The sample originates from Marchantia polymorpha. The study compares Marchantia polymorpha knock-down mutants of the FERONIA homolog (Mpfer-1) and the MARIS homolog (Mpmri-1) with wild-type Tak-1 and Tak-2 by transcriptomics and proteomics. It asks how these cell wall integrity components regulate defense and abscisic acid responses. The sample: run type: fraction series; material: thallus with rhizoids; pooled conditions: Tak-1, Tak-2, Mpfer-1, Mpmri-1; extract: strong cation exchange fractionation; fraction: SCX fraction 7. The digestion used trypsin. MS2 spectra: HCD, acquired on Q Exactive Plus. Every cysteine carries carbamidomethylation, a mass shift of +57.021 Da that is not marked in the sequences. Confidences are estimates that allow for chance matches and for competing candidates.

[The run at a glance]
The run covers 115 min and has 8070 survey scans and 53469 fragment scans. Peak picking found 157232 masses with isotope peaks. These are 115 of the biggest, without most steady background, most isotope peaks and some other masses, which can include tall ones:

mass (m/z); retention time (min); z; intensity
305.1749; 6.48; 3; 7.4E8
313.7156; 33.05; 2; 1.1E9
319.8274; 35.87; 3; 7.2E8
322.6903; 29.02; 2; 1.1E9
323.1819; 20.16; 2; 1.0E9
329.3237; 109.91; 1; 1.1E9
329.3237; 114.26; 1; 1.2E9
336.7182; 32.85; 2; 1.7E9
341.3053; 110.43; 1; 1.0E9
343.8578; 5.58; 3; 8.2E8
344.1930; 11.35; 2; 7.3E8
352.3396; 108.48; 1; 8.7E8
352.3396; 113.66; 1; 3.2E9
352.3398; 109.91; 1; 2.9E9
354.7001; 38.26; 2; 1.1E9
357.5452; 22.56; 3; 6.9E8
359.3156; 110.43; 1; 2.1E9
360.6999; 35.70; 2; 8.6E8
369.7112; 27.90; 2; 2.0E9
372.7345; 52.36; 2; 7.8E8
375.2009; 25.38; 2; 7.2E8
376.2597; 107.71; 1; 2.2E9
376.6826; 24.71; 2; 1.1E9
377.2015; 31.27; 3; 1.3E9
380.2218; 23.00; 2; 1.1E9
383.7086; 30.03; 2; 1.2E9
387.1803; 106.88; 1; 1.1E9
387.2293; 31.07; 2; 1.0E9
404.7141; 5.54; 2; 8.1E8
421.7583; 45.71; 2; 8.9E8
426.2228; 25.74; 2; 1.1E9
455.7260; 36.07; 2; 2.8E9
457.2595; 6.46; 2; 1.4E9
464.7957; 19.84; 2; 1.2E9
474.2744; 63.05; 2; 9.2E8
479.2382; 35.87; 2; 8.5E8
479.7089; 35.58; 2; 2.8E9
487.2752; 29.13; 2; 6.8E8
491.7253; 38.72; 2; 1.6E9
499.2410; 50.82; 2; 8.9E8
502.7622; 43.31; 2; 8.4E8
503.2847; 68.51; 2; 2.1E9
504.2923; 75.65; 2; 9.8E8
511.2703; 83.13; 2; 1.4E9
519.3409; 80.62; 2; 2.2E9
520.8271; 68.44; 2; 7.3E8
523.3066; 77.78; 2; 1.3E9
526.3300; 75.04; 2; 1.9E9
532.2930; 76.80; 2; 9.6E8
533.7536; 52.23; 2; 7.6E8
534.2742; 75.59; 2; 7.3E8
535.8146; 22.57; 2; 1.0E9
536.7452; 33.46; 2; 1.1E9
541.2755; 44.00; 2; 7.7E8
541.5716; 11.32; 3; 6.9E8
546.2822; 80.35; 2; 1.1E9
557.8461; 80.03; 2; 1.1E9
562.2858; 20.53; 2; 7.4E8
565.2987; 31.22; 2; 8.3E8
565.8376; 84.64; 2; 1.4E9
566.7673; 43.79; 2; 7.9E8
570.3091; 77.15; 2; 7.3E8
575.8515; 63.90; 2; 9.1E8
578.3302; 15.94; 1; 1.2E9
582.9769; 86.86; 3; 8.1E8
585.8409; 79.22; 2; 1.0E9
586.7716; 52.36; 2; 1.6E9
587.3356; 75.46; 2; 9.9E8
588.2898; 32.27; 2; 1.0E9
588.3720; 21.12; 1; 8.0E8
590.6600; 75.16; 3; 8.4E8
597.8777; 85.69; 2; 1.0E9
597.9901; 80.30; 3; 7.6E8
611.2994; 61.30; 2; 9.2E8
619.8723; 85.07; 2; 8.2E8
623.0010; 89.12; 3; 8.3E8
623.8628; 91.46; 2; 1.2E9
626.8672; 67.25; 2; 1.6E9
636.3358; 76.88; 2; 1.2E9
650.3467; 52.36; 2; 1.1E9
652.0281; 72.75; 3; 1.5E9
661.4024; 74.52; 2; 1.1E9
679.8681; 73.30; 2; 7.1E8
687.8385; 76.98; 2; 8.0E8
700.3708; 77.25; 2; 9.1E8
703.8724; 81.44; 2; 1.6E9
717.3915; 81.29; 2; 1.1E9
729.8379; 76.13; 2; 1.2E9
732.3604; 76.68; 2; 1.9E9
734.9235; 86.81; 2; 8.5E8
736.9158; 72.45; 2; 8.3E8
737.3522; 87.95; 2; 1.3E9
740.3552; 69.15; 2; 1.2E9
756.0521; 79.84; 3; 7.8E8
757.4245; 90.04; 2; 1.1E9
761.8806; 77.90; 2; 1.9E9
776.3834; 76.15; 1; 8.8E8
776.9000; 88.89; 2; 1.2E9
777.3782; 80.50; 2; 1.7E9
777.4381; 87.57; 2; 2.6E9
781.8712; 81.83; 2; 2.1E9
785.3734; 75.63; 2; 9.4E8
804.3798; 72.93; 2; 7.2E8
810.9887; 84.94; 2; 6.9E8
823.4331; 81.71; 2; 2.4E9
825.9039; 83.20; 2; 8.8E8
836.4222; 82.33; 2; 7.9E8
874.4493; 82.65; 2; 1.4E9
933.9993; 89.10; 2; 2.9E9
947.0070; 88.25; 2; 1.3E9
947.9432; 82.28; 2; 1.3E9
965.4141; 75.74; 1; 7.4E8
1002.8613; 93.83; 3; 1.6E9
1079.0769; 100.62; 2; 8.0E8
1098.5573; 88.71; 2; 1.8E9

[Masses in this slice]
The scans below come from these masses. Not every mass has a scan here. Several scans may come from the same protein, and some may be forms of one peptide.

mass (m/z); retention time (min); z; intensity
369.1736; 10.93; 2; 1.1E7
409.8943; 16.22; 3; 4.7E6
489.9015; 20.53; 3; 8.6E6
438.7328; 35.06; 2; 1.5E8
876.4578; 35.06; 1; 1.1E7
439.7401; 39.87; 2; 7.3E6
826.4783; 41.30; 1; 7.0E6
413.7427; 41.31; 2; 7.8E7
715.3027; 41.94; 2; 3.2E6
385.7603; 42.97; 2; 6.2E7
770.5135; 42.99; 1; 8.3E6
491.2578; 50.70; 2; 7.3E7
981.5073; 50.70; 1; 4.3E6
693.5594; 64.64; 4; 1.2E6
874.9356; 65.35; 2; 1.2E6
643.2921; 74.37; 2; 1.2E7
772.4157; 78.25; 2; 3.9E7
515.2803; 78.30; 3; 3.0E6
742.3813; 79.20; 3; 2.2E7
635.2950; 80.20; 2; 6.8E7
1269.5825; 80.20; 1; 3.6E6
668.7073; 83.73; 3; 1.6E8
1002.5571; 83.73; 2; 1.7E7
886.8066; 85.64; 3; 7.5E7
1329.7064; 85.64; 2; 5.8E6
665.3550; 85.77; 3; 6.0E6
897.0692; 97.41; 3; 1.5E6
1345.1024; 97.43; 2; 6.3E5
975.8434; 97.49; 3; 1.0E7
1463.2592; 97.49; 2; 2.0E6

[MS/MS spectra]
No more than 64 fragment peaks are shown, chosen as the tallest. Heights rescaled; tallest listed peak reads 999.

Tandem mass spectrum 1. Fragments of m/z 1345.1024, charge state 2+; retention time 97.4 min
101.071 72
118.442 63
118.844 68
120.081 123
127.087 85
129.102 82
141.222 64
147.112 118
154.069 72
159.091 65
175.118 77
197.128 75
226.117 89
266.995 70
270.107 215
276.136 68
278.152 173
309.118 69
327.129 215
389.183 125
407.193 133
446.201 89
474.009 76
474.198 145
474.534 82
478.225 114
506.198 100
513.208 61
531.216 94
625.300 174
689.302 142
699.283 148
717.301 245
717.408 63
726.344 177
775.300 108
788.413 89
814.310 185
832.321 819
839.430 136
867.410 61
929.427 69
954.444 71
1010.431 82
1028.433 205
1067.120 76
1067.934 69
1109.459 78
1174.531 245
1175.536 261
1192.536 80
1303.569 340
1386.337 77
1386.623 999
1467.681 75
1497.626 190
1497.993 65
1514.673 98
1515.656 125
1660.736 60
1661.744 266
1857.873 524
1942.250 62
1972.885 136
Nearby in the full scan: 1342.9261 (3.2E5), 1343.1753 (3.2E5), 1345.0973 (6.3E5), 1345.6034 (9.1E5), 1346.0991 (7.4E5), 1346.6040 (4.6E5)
Identified fragments: 147.112 y1, 278.152 y2, 407.193 y3, 478.225 y4, 625.300 y5, 726.344 y6, 839.430 y7, 954.444 y8, 1174.531 y10, 1386.623 y12, 1514.673 y13, 1661.744 y14, 1857.873 y16, 929.427 y16^2+, 1972.885 y17, 327.129 b4, 474.198 b5, 531.216 b6, 717.301 b7, 832.321 b8, 1028.433 b10, 1303.569 b12, 1515.656 b14, 129.102 y1-H2O, 389.183 y3-H2O, 309.118 b4-H2O, 513.208 b6-H2O, 699.283 b7-H2O, 814.310 b8-H2O, 1010.431 b10-H2O, 1497.626 b14-H2O, 127.087 a2, 446.201 a5, 689.302 a7, 197.128 PV internal, 226.117 QP internal, 270.107 PGD internal, 506.198 DFGW internal, 101.071 immonium Q, 120.081 immonium F, 159.091 immonium W, 1175.536 y10 M+1
Peptide: GPGDFGWDPVFQPDGYDLTFAEMK
Certainty: near certain, 99%

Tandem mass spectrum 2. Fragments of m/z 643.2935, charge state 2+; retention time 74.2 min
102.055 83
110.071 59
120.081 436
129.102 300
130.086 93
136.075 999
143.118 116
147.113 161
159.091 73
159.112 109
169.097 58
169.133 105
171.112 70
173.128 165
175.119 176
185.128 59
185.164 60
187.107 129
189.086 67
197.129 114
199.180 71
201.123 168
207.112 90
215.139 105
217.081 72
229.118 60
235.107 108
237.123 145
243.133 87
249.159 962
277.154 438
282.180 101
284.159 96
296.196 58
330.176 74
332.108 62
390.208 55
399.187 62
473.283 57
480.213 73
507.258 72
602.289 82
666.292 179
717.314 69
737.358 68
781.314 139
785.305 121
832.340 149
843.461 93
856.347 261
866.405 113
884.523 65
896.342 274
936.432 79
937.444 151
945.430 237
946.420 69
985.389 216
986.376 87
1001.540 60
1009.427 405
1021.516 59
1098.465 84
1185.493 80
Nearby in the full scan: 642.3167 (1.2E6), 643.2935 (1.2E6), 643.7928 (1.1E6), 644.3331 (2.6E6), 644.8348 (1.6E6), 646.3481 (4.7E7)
Identified fragments: 147.113 y1, 480.213 y4, 666.292 y5, 781.314 y6, 896.342 y7, 1009.427 y8, 277.154 b2, 129.102 y1-H2O, 130.086 y1-NH3, 717.314 y6-CH4SO, 832.340 y7-CH4SO, 945.430 y8-CH4SO, 602.289 b5-H2O, 249.159 a2, 201.123 ID-CO internal, 229.118 ID internal, 102.055 immonium E, 136.075 immonium Y, 159.091 immonium W
Peptide: YLIDDWGM(ox)EK
Certainty: near certain, 99%

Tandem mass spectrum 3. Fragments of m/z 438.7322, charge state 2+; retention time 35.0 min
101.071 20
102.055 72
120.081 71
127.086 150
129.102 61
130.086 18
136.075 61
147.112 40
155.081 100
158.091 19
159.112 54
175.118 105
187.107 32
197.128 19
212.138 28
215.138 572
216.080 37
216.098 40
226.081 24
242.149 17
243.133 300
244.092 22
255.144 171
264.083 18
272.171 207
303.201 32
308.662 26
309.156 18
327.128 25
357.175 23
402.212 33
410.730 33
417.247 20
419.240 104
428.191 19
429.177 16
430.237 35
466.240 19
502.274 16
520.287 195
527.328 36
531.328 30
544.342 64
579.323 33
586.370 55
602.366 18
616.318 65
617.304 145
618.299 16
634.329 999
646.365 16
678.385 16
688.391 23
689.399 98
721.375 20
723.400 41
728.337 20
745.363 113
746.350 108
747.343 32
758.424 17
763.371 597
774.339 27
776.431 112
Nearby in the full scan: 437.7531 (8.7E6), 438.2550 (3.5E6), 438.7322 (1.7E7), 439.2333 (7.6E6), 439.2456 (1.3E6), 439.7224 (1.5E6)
Identified fragments: 175.118 y1, 272.171 y2, 419.240 y3, 520.287 y4, 634.329 y5, 763.371 y6, 243.133 b2, 357.175 b3, 158.091 y1-NH3, 255.144 y2-NH3, 402.212 y3-NH3, 502.274 y4-H2O, 616.318 y5-H2O, 617.304 y5-NH3, 308.662 y5-H2O^2+, 309.156 y5-NH3^2+, 745.363 y6-H2O, 746.350 y6-NH3, 215.138 a2, 216.098 NT internal, 226.081 EN-H2O internal, 244.092 EN internal, 102.055 immonium E, 120.081 immonium F
Peptide: IENTFPR
Certainty: near certain, 99%

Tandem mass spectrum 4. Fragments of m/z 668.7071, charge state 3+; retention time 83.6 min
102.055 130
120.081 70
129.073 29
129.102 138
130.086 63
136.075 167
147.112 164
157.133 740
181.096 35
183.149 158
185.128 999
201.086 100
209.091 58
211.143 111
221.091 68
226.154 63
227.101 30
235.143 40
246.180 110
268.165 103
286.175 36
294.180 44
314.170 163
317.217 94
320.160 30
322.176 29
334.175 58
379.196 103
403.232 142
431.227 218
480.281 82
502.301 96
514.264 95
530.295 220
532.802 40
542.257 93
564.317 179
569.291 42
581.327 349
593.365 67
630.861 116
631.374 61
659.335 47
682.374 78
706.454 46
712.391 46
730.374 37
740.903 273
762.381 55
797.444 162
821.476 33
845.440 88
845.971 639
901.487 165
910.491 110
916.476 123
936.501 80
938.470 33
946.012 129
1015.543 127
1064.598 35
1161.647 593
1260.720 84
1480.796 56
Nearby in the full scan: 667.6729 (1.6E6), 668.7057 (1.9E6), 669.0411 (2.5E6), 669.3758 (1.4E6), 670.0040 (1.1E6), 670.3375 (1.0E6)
Identified fragments: 147.112 y1, 246.180 y2, 317.217 y3, 480.281 y4, 593.365 y5, 706.454 y6, 821.476 y7, 936.501 y8, 1064.598 y9, 532.802 y9^2+, 1161.647 y10, 1260.720 y11, 630.861 y11^2+, 712.391 y12^2+, 1480.796 y13, 740.903 y13^2+, 797.444 y14^2+, 845.971 y15^2+, 564.317 y15^3+, 910.491 y16^2+, 946.012 y17^2+, 185.128 b2, 314.170 b3, 581.327 b6, 129.102 y1-H2O, 130.086 y1-NH3, 901.487 y16-H2O^2+, 157.133 a2, 286.175 a3, 183.149 PL-CO internal, 201.086 AE internal, 209.091 EP-H2O internal, 211.143 PL internal, 221.091 GY internal, 226.154 PK internal, 227.101 EP internal, 268.165 PLG internal, 320.160 GYV internal, 334.175 LGY internal, 431.227 PLGY internal, 530.295 PLGYV internal, 569.291 PKDDI internal, 682.374 PKDDIL internal, 102.055 immonium E, 136.075 immonium Y
Peptide: LAEPLGYVPKDDILYAVK
Certainty: near certain, 99%

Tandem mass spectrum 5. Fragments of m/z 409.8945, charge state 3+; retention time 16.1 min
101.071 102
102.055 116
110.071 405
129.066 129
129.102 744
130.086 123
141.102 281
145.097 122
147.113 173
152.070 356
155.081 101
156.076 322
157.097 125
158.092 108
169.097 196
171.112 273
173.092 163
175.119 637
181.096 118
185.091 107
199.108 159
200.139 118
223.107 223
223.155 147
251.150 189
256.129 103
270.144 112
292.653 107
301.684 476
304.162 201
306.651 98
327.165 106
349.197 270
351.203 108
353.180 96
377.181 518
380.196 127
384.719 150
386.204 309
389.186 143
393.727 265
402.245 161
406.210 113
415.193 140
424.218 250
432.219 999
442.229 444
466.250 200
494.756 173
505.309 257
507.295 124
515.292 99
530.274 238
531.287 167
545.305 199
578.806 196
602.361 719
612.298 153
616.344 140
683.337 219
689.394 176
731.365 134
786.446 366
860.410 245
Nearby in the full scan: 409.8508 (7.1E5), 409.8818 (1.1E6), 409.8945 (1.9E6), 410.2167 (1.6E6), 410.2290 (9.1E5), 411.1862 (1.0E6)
Identified fragments: 175.119 y1, 505.309 y4, 602.361 y5, 301.684 y5^2+, 689.394 y6, 786.446 y7, 393.727 y7^2+, 515.292 y10^2+, 199.108 b2, 270.144 b3, 442.229 b5, 158.092 y1-NH3, 384.719 y7-H2O^2+, 181.096 b2-H2O, 353.180 b4-H2O, 424.218 b5-H2O, 171.112 a2, 256.129 APS internal
Peptide: PTATAPSPTTKR
Certainty: near certain, 99%

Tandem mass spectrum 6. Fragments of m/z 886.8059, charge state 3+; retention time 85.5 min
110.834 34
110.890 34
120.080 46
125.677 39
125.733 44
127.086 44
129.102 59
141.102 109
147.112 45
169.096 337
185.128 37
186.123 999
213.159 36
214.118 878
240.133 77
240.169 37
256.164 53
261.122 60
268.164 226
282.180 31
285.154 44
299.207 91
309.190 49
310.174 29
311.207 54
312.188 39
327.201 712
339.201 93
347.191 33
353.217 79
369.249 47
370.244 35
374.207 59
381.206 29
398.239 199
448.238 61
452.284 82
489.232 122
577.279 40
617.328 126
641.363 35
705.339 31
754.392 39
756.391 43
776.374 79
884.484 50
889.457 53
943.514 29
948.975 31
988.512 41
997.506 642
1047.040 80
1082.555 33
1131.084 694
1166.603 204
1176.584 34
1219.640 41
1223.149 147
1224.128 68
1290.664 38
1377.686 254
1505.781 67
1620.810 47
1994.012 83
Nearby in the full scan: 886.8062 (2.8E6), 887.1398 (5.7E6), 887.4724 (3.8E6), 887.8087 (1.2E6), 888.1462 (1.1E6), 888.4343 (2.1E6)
Identified fragments: 147.112 y1, 347.191 y3, 448.238 y4, 577.279 y5, 705.339 y6, 776.374 y7, 889.457 y8, 1377.686 y12, 1505.781 y13, 1620.810 y14, 948.975 y16^2+, 1994.012 y17, 997.506 y17^2+, 1047.040 y18^2+, 1082.555 y19^2+, 1131.084 y20^2+, 1166.603 y21^2+, 1223.149 y22^2+, 214.118 b2, 327.201 b3, 398.239 b4, 641.363 b12^2+, 129.102 y1-H2O, 309.190 b3-H2O, 310.174 b3-NH3, 186.123 a2, 299.207 a3, 370.244 a4, 141.102 AP-CO internal, 169.096 AP internal, 185.128 LA internal, 213.159 VL internal, 240.133 APA internal, 261.122 PY internal, 268.164 PAV internal, 282.180 LAP internal, 339.201 APAV internal, 353.217 LAPA internal, 374.207 PYL internal, 489.232 PYLD internal, 617.328 PYLDK internal
Peptide: NVLAPAVPYLDKPEYVIAQETAEK
Certainty: near certain, 99%

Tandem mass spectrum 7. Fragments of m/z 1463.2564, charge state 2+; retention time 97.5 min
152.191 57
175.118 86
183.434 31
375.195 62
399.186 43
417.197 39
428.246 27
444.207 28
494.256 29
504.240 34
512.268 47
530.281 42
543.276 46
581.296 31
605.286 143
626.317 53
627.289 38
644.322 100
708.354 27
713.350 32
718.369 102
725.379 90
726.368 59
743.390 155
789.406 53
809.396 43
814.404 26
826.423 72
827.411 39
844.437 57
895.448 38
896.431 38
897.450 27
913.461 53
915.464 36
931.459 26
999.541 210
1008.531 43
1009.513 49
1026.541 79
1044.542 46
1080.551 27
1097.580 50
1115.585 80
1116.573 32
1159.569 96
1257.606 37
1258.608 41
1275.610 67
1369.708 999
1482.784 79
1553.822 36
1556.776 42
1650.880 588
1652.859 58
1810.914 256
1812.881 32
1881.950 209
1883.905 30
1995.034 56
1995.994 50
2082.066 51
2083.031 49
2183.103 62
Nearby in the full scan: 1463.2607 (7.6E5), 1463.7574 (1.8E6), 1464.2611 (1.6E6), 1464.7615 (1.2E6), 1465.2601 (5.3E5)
Identified fragments: 175.118 y1, 375.195 y3, 504.240 y4, 605.286 y5, 718.369 y6, 789.406 y7, 999.541 y9, 1159.569 y10, 1369.708 y12, 1482.784 y13, 1553.822 y14, 1650.880 y15, 1810.914 y16, 1881.950 y17, 1995.034 y18, 2082.066 y19, 2183.103 y20, 417.197 b4, 530.281 b5, 644.322 b6, 743.390 b7, 844.437 b8, 931.459 b9, 1044.542 b10, 1115.585 b11, 1275.610 b12, 1556.776 b15, 897.450 y16-NH3^2+, 399.186 b4-H2O, 512.268 b5-H2O, 626.317 b6-H2O, 627.289 b6-NH3, 725.379 b7-H2O, 726.368 b7-NH3, 826.423 b8-H2O, 827.411 b8-NH3, 913.461 b9-H2O, 1026.541 b10-H2O, 1097.580 b11-H2O, 1257.606 b12-H2O, 1258.608 b12-NH3, 428.246 TLNV internal, 444.207 DTLN internal
Peptide: SIDTLNVTSLACPALPLCPLAITEAER
Certainty: near certain, 99%

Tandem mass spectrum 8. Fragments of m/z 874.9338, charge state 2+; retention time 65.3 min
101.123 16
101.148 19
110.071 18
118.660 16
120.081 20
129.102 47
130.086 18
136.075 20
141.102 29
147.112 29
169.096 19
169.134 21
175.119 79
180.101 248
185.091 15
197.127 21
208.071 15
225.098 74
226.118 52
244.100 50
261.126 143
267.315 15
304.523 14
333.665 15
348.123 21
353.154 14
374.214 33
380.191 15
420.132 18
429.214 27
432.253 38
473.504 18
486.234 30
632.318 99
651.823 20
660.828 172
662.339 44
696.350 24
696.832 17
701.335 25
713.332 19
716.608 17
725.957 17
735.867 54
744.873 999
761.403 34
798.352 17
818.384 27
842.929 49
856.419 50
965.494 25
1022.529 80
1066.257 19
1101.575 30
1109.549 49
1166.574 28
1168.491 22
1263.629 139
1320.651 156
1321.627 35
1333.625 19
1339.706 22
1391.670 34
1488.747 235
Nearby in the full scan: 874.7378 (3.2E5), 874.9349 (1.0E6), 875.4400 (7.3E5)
Identified fragments: 175.119 y1, 432.253 y4, 662.339 y6, 761.403 y7, 965.494 y9, 1022.529 y10, 1109.549 y11, 1166.574 y12, 1263.629 y13, 632.318 y13^2+, 1320.651 y14, 660.828 y14^2+, 1391.670 y15, 696.350 y15^2+, 1488.747 y16, 744.873 y16^2+, 818.384 y17^2+, 261.126 b2, 429.214 b4, 486.234 b5, 651.823 y14-H2O^2+, 735.867 y16-H2O^2+, 197.127 b2-CH4SO, 842.929 precursor-CH4SO^2+, 141.102 PA-CO internal, 169.096 PA internal, 226.118 PAG internal, 380.191 PAGPG internal, 120.081 immonium F
Peptide: LM(ox)PAGPGSGGFVTESAVR
Certainty: near certain, 99%

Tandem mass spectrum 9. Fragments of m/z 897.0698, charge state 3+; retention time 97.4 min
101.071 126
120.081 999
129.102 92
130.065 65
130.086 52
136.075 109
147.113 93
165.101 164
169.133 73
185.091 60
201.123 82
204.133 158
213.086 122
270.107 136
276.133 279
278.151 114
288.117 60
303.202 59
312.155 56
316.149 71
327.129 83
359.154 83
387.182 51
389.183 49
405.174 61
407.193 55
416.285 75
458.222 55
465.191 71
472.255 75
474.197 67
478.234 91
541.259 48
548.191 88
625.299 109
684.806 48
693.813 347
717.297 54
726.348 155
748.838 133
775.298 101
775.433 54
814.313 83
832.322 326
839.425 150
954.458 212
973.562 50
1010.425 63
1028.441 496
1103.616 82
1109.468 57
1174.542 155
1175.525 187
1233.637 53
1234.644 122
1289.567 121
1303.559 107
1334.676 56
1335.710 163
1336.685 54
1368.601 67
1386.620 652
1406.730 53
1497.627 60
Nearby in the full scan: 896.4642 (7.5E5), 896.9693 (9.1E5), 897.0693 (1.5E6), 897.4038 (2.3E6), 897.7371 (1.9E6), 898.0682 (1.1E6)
The same neutral mass as scan 1, in a different charge state and at about the same time. Shared peaks include scan 1's y3, y4, y5, y6, y7, y8, y10 and y12.
Identified fragments: 147.113 y1, 278.151 y2, 407.193 y3, 478.234 y4, 625.299 y5, 726.348 y6, 839.425 y7, 954.458 y8, 1174.542 y10, 1289.567 y11, 1386.620 y12, 693.813 y12^2+, 327.129 b4, 474.197 b5, 717.297 b7, 832.322 b8, 1028.441 b10, 1303.559 b12, 129.102 y1-H2O, 130.086 y1-NH3, 389.183 y3-H2O, 1368.601 y12-H2O, 684.806 y12-H2O^2+, 748.838 y13-H2O^2+, 814.313 b8-H2O, 1010.425 b10-H2O, 1497.627 b14-H2O, 185.091 DP-CO internal, 213.086 DP internal, 270.107 PGD internal, 276.133 FQ internal, 312.155 DPV internal, 472.255 PVFQ internal, 101.071 immonium Q, 120.081 immonium F, 136.075 immonium Y
Peptide: GPGDFGWDPVFQPDGYDLTFAEMK
Certainty: near certain, 98%
Probable second peptide in the scan: VTDAATMEVVEMVLVGK (2+, m/z 896.47): 201.123 b2, 204.133 y2, 303.202 y3, 316.149 b3, 416.285 y4, 458.222 b5, 775.433 y7

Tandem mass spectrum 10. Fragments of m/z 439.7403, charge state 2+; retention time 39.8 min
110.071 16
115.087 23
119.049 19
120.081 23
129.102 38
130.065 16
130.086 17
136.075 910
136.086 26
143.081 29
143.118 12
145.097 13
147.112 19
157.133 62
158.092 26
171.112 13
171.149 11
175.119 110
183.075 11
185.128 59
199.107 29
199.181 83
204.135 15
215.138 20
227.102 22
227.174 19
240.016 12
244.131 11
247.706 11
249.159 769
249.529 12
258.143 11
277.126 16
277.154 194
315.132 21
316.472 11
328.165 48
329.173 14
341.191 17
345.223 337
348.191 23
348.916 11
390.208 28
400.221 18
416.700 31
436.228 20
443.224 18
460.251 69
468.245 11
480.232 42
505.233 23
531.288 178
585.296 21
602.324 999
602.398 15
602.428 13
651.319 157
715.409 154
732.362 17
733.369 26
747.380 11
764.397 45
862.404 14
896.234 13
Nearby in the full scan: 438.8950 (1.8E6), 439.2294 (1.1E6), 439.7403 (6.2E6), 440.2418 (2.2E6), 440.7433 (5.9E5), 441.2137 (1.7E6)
Identified fragments: 175.119 y1, 345.223 y3, 460.251 y4, 531.288 y5, 602.324 y6, 715.409 y7, 277.154 b2, 348.191 b3, 158.092 y1-NH3, 443.224 y4-NH3, 585.296 y6-NH3, 249.159 a2, 115.087 AA-CO internal, 143.081 AA internal, 143.118 GI-CO internal, 157.133 LA-CO internal, 171.112 GI internal, 185.128 LA internal, 315.132 AADG internal, 136.075 immonium Y
Peptide: YLAADGIR
Certainty: near certain, 99%

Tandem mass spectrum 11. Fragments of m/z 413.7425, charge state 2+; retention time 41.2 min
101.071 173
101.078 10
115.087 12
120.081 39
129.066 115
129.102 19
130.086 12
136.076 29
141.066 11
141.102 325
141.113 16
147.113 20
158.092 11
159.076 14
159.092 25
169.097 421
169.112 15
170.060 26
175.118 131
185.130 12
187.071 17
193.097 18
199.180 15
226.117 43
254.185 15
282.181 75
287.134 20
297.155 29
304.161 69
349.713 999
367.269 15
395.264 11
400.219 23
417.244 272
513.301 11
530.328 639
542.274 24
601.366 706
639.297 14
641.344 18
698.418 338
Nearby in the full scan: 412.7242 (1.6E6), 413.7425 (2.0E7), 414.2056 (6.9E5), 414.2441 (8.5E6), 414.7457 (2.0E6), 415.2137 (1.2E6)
Identified fragments: 175.118 y1, 304.161 y2, 417.244 y3, 530.328 y4, 601.366 y5, 698.418 y6, 349.713 y6^2+, 129.066 b2, 226.117 b3, 297.155 b4, 158.092 y1-NH3, 287.134 y2-NH3, 400.219 y3-NH3, 513.301 y4-NH3, 101.071 a2, 141.102 AP-CO internal, 169.097 AP internal, 185.130 AI internal, 282.181 PAI internal, 395.264 PAIL internal
Peptide: GAPAILER
Certainty: near certain, 99%

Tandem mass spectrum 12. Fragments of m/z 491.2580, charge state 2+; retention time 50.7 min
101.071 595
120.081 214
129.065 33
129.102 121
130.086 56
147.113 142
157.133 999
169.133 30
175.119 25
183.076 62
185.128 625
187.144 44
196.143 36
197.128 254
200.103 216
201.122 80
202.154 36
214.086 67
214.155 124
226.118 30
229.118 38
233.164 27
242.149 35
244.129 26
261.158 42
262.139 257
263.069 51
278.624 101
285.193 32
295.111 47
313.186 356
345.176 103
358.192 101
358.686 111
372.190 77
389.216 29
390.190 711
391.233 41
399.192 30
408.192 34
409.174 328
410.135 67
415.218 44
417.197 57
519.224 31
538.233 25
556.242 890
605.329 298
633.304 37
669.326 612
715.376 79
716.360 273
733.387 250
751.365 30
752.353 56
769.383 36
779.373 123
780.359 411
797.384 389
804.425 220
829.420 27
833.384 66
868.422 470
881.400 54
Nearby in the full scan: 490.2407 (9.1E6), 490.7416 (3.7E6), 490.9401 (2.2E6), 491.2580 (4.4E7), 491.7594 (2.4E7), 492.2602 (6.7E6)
Identified fragments: 147.113 y1, 262.139 y2, 409.174 y3, 556.242 y4, 278.624 y4^2+, 669.326 y5, 797.384 y6, 399.192 y6^2+, 868.422 y7, 185.128 b2, 313.186 b3, 129.102 y1-H2O, 130.086 y1-NH3, 244.129 y2-H2O, 345.176 y3-CH4SO, 538.233 y4-H2O, 605.329 y5-CH4SO, 733.387 y6-CH4SO, 779.373 y6-H2O, 780.359 y6-NH3, 390.190 y6-H2O^2+, 804.425 y7-CH4SO, 157.133 a2, 285.193 a3, 200.103 AQ internal, 214.155 QI-CO internal, 233.164 IF-CO internal, 242.149 QI internal, 261.158 IF internal, 263.069 M(ox)D internal, 295.111 FM(ox) internal, 389.216 QIF internal, 408.192 IFM(ox) internal, 410.135 FM(ox)D internal, 101.071 immonium Q, 120.081 immonium F
Peptide: LAQIFM(ox)DK
Certainty: near certain, 99%

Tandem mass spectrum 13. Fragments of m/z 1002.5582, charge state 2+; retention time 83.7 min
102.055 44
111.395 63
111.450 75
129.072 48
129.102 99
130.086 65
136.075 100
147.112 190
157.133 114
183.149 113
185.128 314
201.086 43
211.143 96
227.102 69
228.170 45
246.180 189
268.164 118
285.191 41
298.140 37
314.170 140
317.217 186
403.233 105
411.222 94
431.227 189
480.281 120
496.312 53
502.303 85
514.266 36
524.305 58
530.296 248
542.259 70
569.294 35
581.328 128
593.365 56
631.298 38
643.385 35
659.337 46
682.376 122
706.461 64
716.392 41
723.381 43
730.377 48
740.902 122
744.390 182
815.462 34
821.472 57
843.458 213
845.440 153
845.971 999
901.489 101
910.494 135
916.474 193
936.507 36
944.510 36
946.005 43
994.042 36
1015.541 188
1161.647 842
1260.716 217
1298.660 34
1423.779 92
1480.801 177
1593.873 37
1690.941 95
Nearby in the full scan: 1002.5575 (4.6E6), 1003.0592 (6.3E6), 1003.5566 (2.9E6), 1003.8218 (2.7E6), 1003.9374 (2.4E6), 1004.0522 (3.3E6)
Same neutral mass as scan 4, in a different charge state and at about the same time. Recurring here: that scan's y8, y10, y11, y13, y13^2+, y15^2+, y16^2+ and y17^2+.
Identified fragments: 147.112 y1, 246.180 y2, 317.217 y3, 480.281 y4, 593.365 y5, 821.472 y7, 936.507 y8, 1161.647 y10, 1260.716 y11, 1423.779 y12, 1480.801 y13, 740.902 y13^2+, 1593.873 y14, 1690.941 y15, 845.971 y15^2+, 910.494 y16^2+, 946.005 y17^2+, 185.128 b2, 314.170 b3, 411.222 b4, 524.305 b5, 581.328 b6, 744.390 b7, 843.458 b8, 1298.660 b12, 129.102 y1-H2O, 130.086 y1-NH3, 228.170 y2-H2O, 901.489 y16-H2O^2+, 157.133 a2, 496.312 a5, 716.392 a7, 815.462 a8, 994.042 precursor-NH3^2+, 183.149 PL-CO internal, 201.086 AE internal, 211.143 PL internal, 227.102 EP internal, 268.164 PLG internal, 298.140 AEP internal, 431.227 PLGY internal, 530.296 PLGYV internal, 569.294 PKDDI internal, 682.376 PKDDIL internal, 102.055 immonium E, 136.075 immonium Y
Peptide: LAEPLGYVPKDDILYAVK
Certainty: near certain, 99%

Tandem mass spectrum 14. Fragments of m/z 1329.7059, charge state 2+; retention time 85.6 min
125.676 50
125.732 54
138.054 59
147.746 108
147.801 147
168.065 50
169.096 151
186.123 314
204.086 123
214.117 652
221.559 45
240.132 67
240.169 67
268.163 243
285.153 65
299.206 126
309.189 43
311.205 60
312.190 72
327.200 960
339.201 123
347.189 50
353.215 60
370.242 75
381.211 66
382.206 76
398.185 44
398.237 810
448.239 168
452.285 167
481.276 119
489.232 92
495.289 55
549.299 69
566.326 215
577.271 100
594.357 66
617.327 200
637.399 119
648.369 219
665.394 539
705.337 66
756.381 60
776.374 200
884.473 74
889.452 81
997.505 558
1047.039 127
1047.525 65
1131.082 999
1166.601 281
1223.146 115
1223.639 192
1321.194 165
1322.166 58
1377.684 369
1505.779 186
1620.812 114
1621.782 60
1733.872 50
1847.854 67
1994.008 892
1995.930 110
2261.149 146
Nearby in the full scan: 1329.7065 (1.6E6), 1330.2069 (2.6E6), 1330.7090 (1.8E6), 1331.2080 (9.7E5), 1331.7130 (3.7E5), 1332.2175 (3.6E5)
The same neutral mass as scan 6, in a different charge state and at about the same time. Recurring here: scan 6's y13, y14, y17, y17^2+, y18^2+, y20^2+, y21^2+ and y22^2+.
Identified fragments: 347.189 y3, 448.239 y4, 705.337 y6, 776.374 y7, 889.452 y8, 1377.684 y12, 1505.779 y13, 1620.812 y14, 1733.872 y15, 1994.008 y17, 997.505 y17^2+, 1047.039 y18^2+, 2261.149 y20, 1131.082 y20^2+, 1166.601 y21^2+, 1223.146 y22^2+, 214.117 b2, 327.200 b3, 398.237 b4, 495.289 b5, 566.326 b6, 665.394 b7, 309.189 b3-H2O, 381.211 b4-NH3, 549.299 b6-NH3, 648.369 b7-NH3, 186.123 a2, 299.206 a3, 370.242 a4, 637.399 a7, 1321.194 precursor-NH3^2+, 169.096 AP internal, 240.132 APA internal, 268.163 PAV internal, 339.201 APAV internal, 353.215 LAPA internal, 489.232 PYLD internal, 617.327 PYLDK internal, 1223.639 y22^2+ M+1
Peptide: NVLAPAVPYLDKPEYVIAQETAEK
Certainty: near certain, 99%

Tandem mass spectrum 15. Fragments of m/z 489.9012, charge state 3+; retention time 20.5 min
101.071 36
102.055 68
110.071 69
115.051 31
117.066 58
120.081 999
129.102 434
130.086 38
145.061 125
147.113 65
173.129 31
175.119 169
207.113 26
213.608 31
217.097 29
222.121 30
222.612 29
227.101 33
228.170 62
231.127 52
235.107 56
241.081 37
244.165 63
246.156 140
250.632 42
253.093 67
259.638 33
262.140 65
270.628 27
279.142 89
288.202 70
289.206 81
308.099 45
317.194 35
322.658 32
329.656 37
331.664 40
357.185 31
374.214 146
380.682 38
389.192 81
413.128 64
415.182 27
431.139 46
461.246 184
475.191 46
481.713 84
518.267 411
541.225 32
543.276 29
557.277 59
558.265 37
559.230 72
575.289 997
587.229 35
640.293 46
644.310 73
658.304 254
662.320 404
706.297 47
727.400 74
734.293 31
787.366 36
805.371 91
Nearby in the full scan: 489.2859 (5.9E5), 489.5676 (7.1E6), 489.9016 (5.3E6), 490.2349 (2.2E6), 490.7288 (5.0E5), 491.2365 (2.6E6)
Identified fragments: none
Peptide: not identified

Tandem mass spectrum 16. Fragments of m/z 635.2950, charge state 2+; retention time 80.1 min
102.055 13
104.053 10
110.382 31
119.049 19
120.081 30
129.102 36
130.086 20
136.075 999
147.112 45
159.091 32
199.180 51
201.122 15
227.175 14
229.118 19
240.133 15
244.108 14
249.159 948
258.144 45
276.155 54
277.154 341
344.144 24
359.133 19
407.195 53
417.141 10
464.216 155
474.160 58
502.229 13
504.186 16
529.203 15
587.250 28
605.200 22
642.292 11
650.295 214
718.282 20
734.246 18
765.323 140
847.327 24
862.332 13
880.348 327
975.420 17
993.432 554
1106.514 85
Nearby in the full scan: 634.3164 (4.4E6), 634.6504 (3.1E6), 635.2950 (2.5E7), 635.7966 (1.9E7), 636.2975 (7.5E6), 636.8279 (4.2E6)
Compared with scan 2, this peptide measures about 16.00 Da lighter. Shared peaks include scan 2's b2 and y1. Moved by the same mass: that scan's y4 to 464.216, y5 to 650.295, y6 to 765.323, y7 to 880.348, y8 to 993.432.
Identified fragments: 147.112 y1, 276.155 y2, 407.195 y3, 464.216 y4, 650.295 y5, 765.323 y6, 880.348 y7, 993.432 y8, 1106.514 y9, 277.154 b2, 129.102 y1-H2O, 130.086 y1-NH3, 258.144 y2-H2O, 862.332 y7-H2O, 975.420 y8-H2O, 249.159 a2, 199.180 LI-CO internal, 201.122 ID-CO internal, 227.175 LI internal, 229.118 ID internal, 244.108 WG internal, 344.144 IDD internal, 359.133 DWG internal, 417.141 DDW internal, 474.160 DDWG internal, 504.186 WGME internal, 102.055 immonium E, 104.053 immonium M, 136.075 immonium Y, 159.091 immonium W
Peptide: YLIDDWGMEK
Certainty: near certain, 99%

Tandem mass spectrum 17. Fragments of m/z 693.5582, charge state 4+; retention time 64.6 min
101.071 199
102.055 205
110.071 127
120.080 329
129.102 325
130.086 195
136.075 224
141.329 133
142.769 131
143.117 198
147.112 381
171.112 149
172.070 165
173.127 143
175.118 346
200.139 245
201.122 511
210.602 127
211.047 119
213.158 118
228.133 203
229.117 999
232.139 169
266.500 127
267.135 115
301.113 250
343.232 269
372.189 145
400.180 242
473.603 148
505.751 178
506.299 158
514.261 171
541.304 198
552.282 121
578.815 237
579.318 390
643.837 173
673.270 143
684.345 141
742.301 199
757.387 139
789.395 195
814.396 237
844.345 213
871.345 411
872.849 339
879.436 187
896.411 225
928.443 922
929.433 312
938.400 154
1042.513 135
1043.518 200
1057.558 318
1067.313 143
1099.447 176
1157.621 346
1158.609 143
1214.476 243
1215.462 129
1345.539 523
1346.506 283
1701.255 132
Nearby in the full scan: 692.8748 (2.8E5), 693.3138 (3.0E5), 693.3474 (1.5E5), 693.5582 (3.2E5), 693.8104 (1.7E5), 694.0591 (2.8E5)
Identified fragments: 175.118 y1, 742.301 y6, 871.345 y7, 1099.447 y9, 1214.476 y10, 1345.539 y11, 673.270 y11^2+, 844.345 y15^2+, 872.849 y16^2+, 541.304 b5, 757.387 b7, 814.396 b8, 928.443 b9, 514.261 b10^2+, 505.751 b10-NH3^2+, 301.113 EGN internal, 400.180 EGNV internal, 102.055 immonium E, 110.071 immonium H
Peptide: LREAASEGNVGGDAVMDEVEDEDAHR
Certainty: very likely, 90%

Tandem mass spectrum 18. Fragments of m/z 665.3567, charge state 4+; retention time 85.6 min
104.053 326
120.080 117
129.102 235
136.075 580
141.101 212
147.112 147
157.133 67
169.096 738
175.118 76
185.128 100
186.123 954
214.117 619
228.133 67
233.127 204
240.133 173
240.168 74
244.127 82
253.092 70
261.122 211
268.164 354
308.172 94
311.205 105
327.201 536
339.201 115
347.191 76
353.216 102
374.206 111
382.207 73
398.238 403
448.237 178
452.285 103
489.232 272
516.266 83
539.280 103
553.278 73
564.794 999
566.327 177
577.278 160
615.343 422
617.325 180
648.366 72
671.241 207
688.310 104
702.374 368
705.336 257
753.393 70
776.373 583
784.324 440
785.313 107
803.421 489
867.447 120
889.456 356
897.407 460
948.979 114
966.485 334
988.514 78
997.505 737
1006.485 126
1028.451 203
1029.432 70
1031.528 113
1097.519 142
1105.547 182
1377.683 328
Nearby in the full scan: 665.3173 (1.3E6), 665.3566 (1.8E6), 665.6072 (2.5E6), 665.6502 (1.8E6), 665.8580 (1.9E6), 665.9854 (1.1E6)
Same neutral mass as scan 14, in a different charge state and at about the same time. Shared peaks include scan 14's b6, y3, y4, y6, y7, y8, y12 and y17^2+.
Identified fragments: 147.112 y1, 347.191 y3, 448.237 y4, 577.278 y5, 705.336 y6, 776.373 y7, 889.456 y8, 1377.683 y12, 753.393 y13^2+, 867.447 y15^2+, 948.979 y16^2+, 997.505 y17^2+, 214.117 b2, 327.201 b3, 398.238 b4, 566.327 b6, 129.102 y1-H2O, 688.310 y6-NH3, 648.366 b7-NH3, 186.123 a2, 141.101 AP-CO internal, 157.133 LA-CO internal, 169.096 AP internal, 185.128 LA internal, 233.127 PY-CO internal, 240.133 APA internal, 244.127 DK internal, 261.122 PY internal, 268.164 PAV internal, 339.201 APAV internal, 353.216 LAPA internal, 374.206 PYL internal, 489.232 PYLD internal, 617.325 PYLDK internal, 136.075 immonium Y
Peptide: NVLAPAVPYLDKPEYVIAQETAEK
Certainty: near certain, 99%
Probable second peptide in the scan: DHTADMLLMYTSPELTR (3+, m/z 665.32): 175.118 y1, 253.092 b2, 615.343 y5, 671.241 b6, 702.374 y6, 784.324 b7, 803.421 y7, 897.407 b8, 966.485 y8, 1028.451 b9, 1097.519 y9

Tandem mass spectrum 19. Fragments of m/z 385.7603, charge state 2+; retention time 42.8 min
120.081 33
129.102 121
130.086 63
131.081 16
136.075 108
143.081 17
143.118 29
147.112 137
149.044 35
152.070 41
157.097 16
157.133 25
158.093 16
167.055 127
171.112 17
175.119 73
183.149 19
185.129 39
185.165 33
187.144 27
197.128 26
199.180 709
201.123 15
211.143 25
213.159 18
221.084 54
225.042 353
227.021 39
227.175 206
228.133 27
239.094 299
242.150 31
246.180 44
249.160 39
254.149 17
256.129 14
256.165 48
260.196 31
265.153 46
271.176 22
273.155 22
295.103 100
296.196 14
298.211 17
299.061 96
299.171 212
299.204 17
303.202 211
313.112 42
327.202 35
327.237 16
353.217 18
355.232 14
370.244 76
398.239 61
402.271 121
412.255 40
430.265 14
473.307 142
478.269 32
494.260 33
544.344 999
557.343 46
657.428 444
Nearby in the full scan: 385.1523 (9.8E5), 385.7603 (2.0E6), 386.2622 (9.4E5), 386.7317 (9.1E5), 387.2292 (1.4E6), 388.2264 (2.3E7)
Identified fragments: 147.112 y1, 246.180 y2, 303.202 y3, 402.271 y4, 473.307 y5, 544.344 y6, 657.428 y7, 227.175 b2, 298.211 b3, 129.102 y1-H2O, 130.086 y1-NH3, 199.180 a2, 143.081 AA internal, 143.118 AV-CO internal, 157.097 VG internal, 157.133 LA-CO internal, 171.112 AV internal, 185.129 LA internal, 228.133 AVG internal, 242.150 AAV internal, 256.165 LAA internal, 299.171 AAVG internal, 327.202 AVGV internal, 355.232 LAAV internal
Peptide: ILAAVGVK
Certainty: near certain, 99%

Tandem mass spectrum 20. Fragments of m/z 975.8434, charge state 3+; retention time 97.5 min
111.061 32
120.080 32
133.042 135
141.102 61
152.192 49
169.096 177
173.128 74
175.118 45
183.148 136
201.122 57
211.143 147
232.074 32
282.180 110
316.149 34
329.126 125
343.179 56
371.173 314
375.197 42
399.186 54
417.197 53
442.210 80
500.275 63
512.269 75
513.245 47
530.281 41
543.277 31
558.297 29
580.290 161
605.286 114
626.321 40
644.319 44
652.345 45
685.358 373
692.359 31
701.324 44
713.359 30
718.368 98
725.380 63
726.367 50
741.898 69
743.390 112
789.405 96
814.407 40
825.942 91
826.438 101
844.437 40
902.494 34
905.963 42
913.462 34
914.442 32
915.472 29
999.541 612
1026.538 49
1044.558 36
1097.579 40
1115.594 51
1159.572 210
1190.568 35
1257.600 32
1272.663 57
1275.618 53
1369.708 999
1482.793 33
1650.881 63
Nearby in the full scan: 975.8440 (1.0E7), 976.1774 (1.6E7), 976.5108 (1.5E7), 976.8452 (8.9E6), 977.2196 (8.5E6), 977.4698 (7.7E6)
The same neutral mass as scan 7, in a different charge state and at about the same time. The peaks in common include that scan's y5, y6, y7, y9, y10, y12, y13 and y15.
Identified fragments: 175.118 y1, 375.197 y3, 605.286 y5, 718.368 y6, 789.405 y7, 902.494 y8, 999.541 y9, 500.275 y9^2+, 1159.572 y10, 580.290 y10^2+, 1272.663 y11, 1369.708 y12, 685.358 y12^2+, 1482.793 y13, 741.898 y13^2+, 1650.881 y15, 825.942 y15^2+, 905.963 y16^2+, 201.122 b2, 316.149 b3, 417.197 b4, 530.281 b5, 644.319 b6, 743.390 b7, 844.437 b8, 1044.558 b10, 1115.594 b11, 1275.618 b12, 399.186 b4-H2O, 512.269 b5-H2O, 725.380 b7-H2O, 726.367 b7-NH3, 913.462 b9-H2O, 914.442 b9-NH3, 1026.538 b10-H2O, 1097.579 b11-H2O, 1257.600 b12-H2O, 173.128 a2, 141.102 PA-CO internal, 169.096 PA internal, 183.148 LP-CO internal, 211.143 LP internal, 232.074 AC internal, 282.180 PAL internal, 329.126 ACP internal, 371.173 PLC internal, 442.210 LACP internal, 652.345 PALPLC internal, 133.042 immonium C(cam), 826.438 y15^2+ M+1
Peptide: SIDTLNVTSLACPALPLCPLAITEAER
Certainty: near certain, 99%

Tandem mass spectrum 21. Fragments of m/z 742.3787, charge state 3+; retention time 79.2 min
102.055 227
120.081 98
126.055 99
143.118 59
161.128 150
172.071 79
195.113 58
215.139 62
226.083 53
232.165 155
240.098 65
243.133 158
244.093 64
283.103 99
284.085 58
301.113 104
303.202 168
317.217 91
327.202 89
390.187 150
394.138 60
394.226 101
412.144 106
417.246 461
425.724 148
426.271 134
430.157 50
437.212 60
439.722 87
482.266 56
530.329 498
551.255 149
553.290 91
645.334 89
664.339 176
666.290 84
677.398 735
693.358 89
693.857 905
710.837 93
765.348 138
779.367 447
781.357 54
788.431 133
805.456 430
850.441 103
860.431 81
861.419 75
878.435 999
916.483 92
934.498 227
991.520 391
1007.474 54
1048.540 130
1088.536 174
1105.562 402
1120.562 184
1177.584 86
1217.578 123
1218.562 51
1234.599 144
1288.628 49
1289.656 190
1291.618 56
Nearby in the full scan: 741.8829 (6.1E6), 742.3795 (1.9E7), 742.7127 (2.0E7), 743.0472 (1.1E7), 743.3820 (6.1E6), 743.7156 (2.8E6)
Identified fragments: none
Peptide: unidentified

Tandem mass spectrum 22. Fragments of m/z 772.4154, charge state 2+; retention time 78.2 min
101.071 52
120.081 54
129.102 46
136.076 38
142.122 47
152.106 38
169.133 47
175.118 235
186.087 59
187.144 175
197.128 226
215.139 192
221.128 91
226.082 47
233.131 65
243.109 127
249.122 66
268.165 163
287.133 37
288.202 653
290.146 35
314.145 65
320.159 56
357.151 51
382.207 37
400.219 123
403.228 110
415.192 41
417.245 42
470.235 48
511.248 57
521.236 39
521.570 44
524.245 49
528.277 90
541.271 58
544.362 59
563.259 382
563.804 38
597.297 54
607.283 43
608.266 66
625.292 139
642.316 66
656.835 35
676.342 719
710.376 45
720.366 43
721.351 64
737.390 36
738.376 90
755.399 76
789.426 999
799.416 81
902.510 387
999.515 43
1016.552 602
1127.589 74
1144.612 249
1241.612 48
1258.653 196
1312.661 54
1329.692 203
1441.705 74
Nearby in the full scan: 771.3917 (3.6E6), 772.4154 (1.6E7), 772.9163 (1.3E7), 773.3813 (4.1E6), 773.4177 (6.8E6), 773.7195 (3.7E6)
Identified fragments: 175.118 y1, 288.202 y2, 403.228 y3, 563.259 y4, 676.342 y5, 789.426 y6, 902.510 y7, 1016.552 y8, 1144.612 y9, 1258.653 y10, 1329.692 y11, 215.139 b2, 400.219 b4, 528.277 b5, 642.316 b6, 755.399 b7, 1127.589 y9-NH3, 563.804 y9-H2O^2+, 1312.661 y11-NH3, 656.835 y11-NH3^2+, 197.128 b2-H2O, 268.165 b3-H2O, 382.207 b4-H2O, 511.248 b5-NH3, 625.292 b6-NH3, 737.390 b7-H2O, 738.376 b7-NH3, 187.144 a2, 186.087 AN internal, 243.109 NQ internal, 287.133 TAN internal, 314.145 ANQ internal, 357.151 NQN internal, 415.192 TANQ internal, 470.235 NQNI internal, 101.071 immonium Q
Peptide: LTANQNIILCDIR
Certainty: near certain, 99%

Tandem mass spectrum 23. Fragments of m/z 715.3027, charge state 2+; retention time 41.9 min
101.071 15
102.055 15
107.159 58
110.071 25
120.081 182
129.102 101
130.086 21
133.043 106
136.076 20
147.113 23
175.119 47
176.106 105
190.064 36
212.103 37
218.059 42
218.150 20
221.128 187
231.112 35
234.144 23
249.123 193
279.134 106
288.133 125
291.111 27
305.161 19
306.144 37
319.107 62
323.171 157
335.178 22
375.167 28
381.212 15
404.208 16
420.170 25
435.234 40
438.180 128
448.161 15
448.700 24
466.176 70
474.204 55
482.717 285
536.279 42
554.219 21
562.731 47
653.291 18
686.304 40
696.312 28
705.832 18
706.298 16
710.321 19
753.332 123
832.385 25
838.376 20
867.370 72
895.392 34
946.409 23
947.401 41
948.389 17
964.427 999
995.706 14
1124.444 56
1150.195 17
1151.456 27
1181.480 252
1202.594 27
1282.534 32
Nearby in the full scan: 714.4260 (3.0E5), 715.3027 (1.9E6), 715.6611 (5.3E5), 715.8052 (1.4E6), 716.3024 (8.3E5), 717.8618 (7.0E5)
Identified fragments: 279.134 y2, 435.234 y3, 536.279 y4, 696.312 y5, 753.332 y6, 867.370 y7, 964.427 y8, 482.717 y8^2+, 562.731 y9^2+, 1181.480 y10, 1282.534 y11, 249.123 b2, 306.144 b3, 466.176 b4, 946.409 y8-H2O, 947.401 y8-NH3, 474.204 y8-NH3^2+, 554.219 y9-NH3^2+, 231.112 b2-H2O, 288.133 b3-H2O, 448.161 b4-H2O, 221.128 a2, 438.180 a4, 706.298 precursor-H2O^2+, 190.064 GC-CO internal, 212.103 PN internal, 218.059 GC internal, 319.107 TGC internal, 686.304 PNGCTR internal, 120.081 immonium F, 133.043 immonium C(cam), 136.076 immonium Y
Peptide: FTGCPNGCTRPY
Certainty: near certain, 99%

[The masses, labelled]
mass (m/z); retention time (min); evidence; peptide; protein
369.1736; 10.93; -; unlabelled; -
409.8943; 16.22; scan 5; PTATAPSPTTKR; assimilatory sulfite reductase (ferredoxin) (A0A176W3K7)
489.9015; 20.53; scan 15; unlabelled; -
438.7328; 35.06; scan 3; IENTFPR; assimilatory sulfite reductase (ferredoxin) (A0A176W3K7)
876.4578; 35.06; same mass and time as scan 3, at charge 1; IENTFPR; assimilatory sulfite reductase (ferredoxin) (A0A176W3K7)
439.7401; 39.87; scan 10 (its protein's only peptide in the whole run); YLAADGIR; Metallo-beta-lactamase domain-containing protein (A0A176VIF0) (rests on one peptide)
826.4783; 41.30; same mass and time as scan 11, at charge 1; GAPAILER; assimilatory sulfite reductase (ferredoxin) (A0A176W3K7)
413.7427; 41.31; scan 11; GAPAILER; assimilatory sulfite reductase (ferredoxin) (A0A176W3K7)
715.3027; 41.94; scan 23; FTGCPNGCTRPY; assimilatory sulfite reductase (ferredoxin) (A0A176W3K7)
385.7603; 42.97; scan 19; ILAAVGVK; assimilatory sulfite reductase (ferredoxin) (A0A176W3K7)
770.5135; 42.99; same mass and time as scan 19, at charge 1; ILAAVGVK; assimilatory sulfite reductase (ferredoxin) (A0A176W3K7)
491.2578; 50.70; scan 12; LAQIFM(ox)DK; assimilatory sulfite reductase (ferredoxin) (A0A176W3K7)
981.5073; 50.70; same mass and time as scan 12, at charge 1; LAQIFM(ox)DK; assimilatory sulfite reductase (ferredoxin) (A0A176W3K7)
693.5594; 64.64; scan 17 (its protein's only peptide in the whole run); LREAASEGNVGGDAVMDEVEDEDAHR; RRM domain-containing protein (A0AAF6API9) (rests on one peptide)
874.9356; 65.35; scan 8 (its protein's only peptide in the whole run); LM(ox)PAGPGSGGFVTESAVR; SET domain-containing protein (A0AAF6BQ92) (rests on one peptide)
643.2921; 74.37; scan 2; YLIDDWGM(ox)EK; assimilatory sulfite reductase (ferredoxin) (A0A176W3K7)
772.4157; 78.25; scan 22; LTANQNIILCDIR; assimilatory sulfite reductase (ferredoxin) (A0A176W3K7)
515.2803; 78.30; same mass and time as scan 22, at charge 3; LTANQNIILCDIR; assimilatory sulfite reductase (ferredoxin) (A0A176W3K7)
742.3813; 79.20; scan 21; unlabelled; -
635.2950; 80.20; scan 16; YLIDDWGMEK; assimilatory sulfite reductase (ferredoxin) (A0A176W3K7)
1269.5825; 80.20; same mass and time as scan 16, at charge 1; YLIDDWGMEK; assimilatory sulfite reductase (ferredoxin) (A0A176W3K7)
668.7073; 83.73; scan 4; LAEPLGYVPKDDILYAVK; assimilatory sulfite reductase (ferredoxin) (A0A176W3K7)
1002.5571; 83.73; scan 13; LAEPLGYVPKDDILYAVK; assimilatory sulfite reductase (ferredoxin) (A0A176W3K7)
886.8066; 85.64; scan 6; NVLAPAVPYLDKPEYVIAQETAEK; assimilatory sulfite reductase (ferredoxin) (A0A176W3K7)
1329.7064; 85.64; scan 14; NVLAPAVPYLDKPEYVIAQETAEK; assimilatory sulfite reductase (ferredoxin) (A0A176W3K7)
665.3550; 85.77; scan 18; NVLAPAVPYLDKPEYVIAQETAEK; assimilatory sulfite reductase (ferredoxin) (A0A176W3K7)
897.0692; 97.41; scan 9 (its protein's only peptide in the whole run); GPGDFGWDPVFQPDGYDLTFAEMK; Inosine triphosphate pyrophosphatase (A0A2R6XAI5) (rests on one peptide)
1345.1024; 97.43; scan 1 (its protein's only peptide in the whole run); GPGDFGWDPVFQPDGYDLTFAEMK; Inosine triphosphate pyrophosphatase (A0A2R6XAI5) (rests on one peptide)
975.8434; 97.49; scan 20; SIDTLNVTSLACPALPLCPLAITEAER; assimilatory sulfite reductase (ferredoxin) (A0A176W3K7)
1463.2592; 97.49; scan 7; SIDTLNVTSLACPALPLCPLAITEAER; assimilatory sulfite reductase (ferredoxin) (A0A176W3K7)

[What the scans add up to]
- Scans 2, 3, 4, 5, 6, 7, 11, 12, 13, 14, 16, 18, 19, 20, 22 and 23: 11 peptides of assimilatory sulfite reductase (ferredoxin) (AXG93_2520s1130, A0A176W3K7). These scans cover residues 174-185, 315-338, 446-470, 492-501, 571-583, 593-600, 604-638, 658-669 and 696-703 of its 804 residues.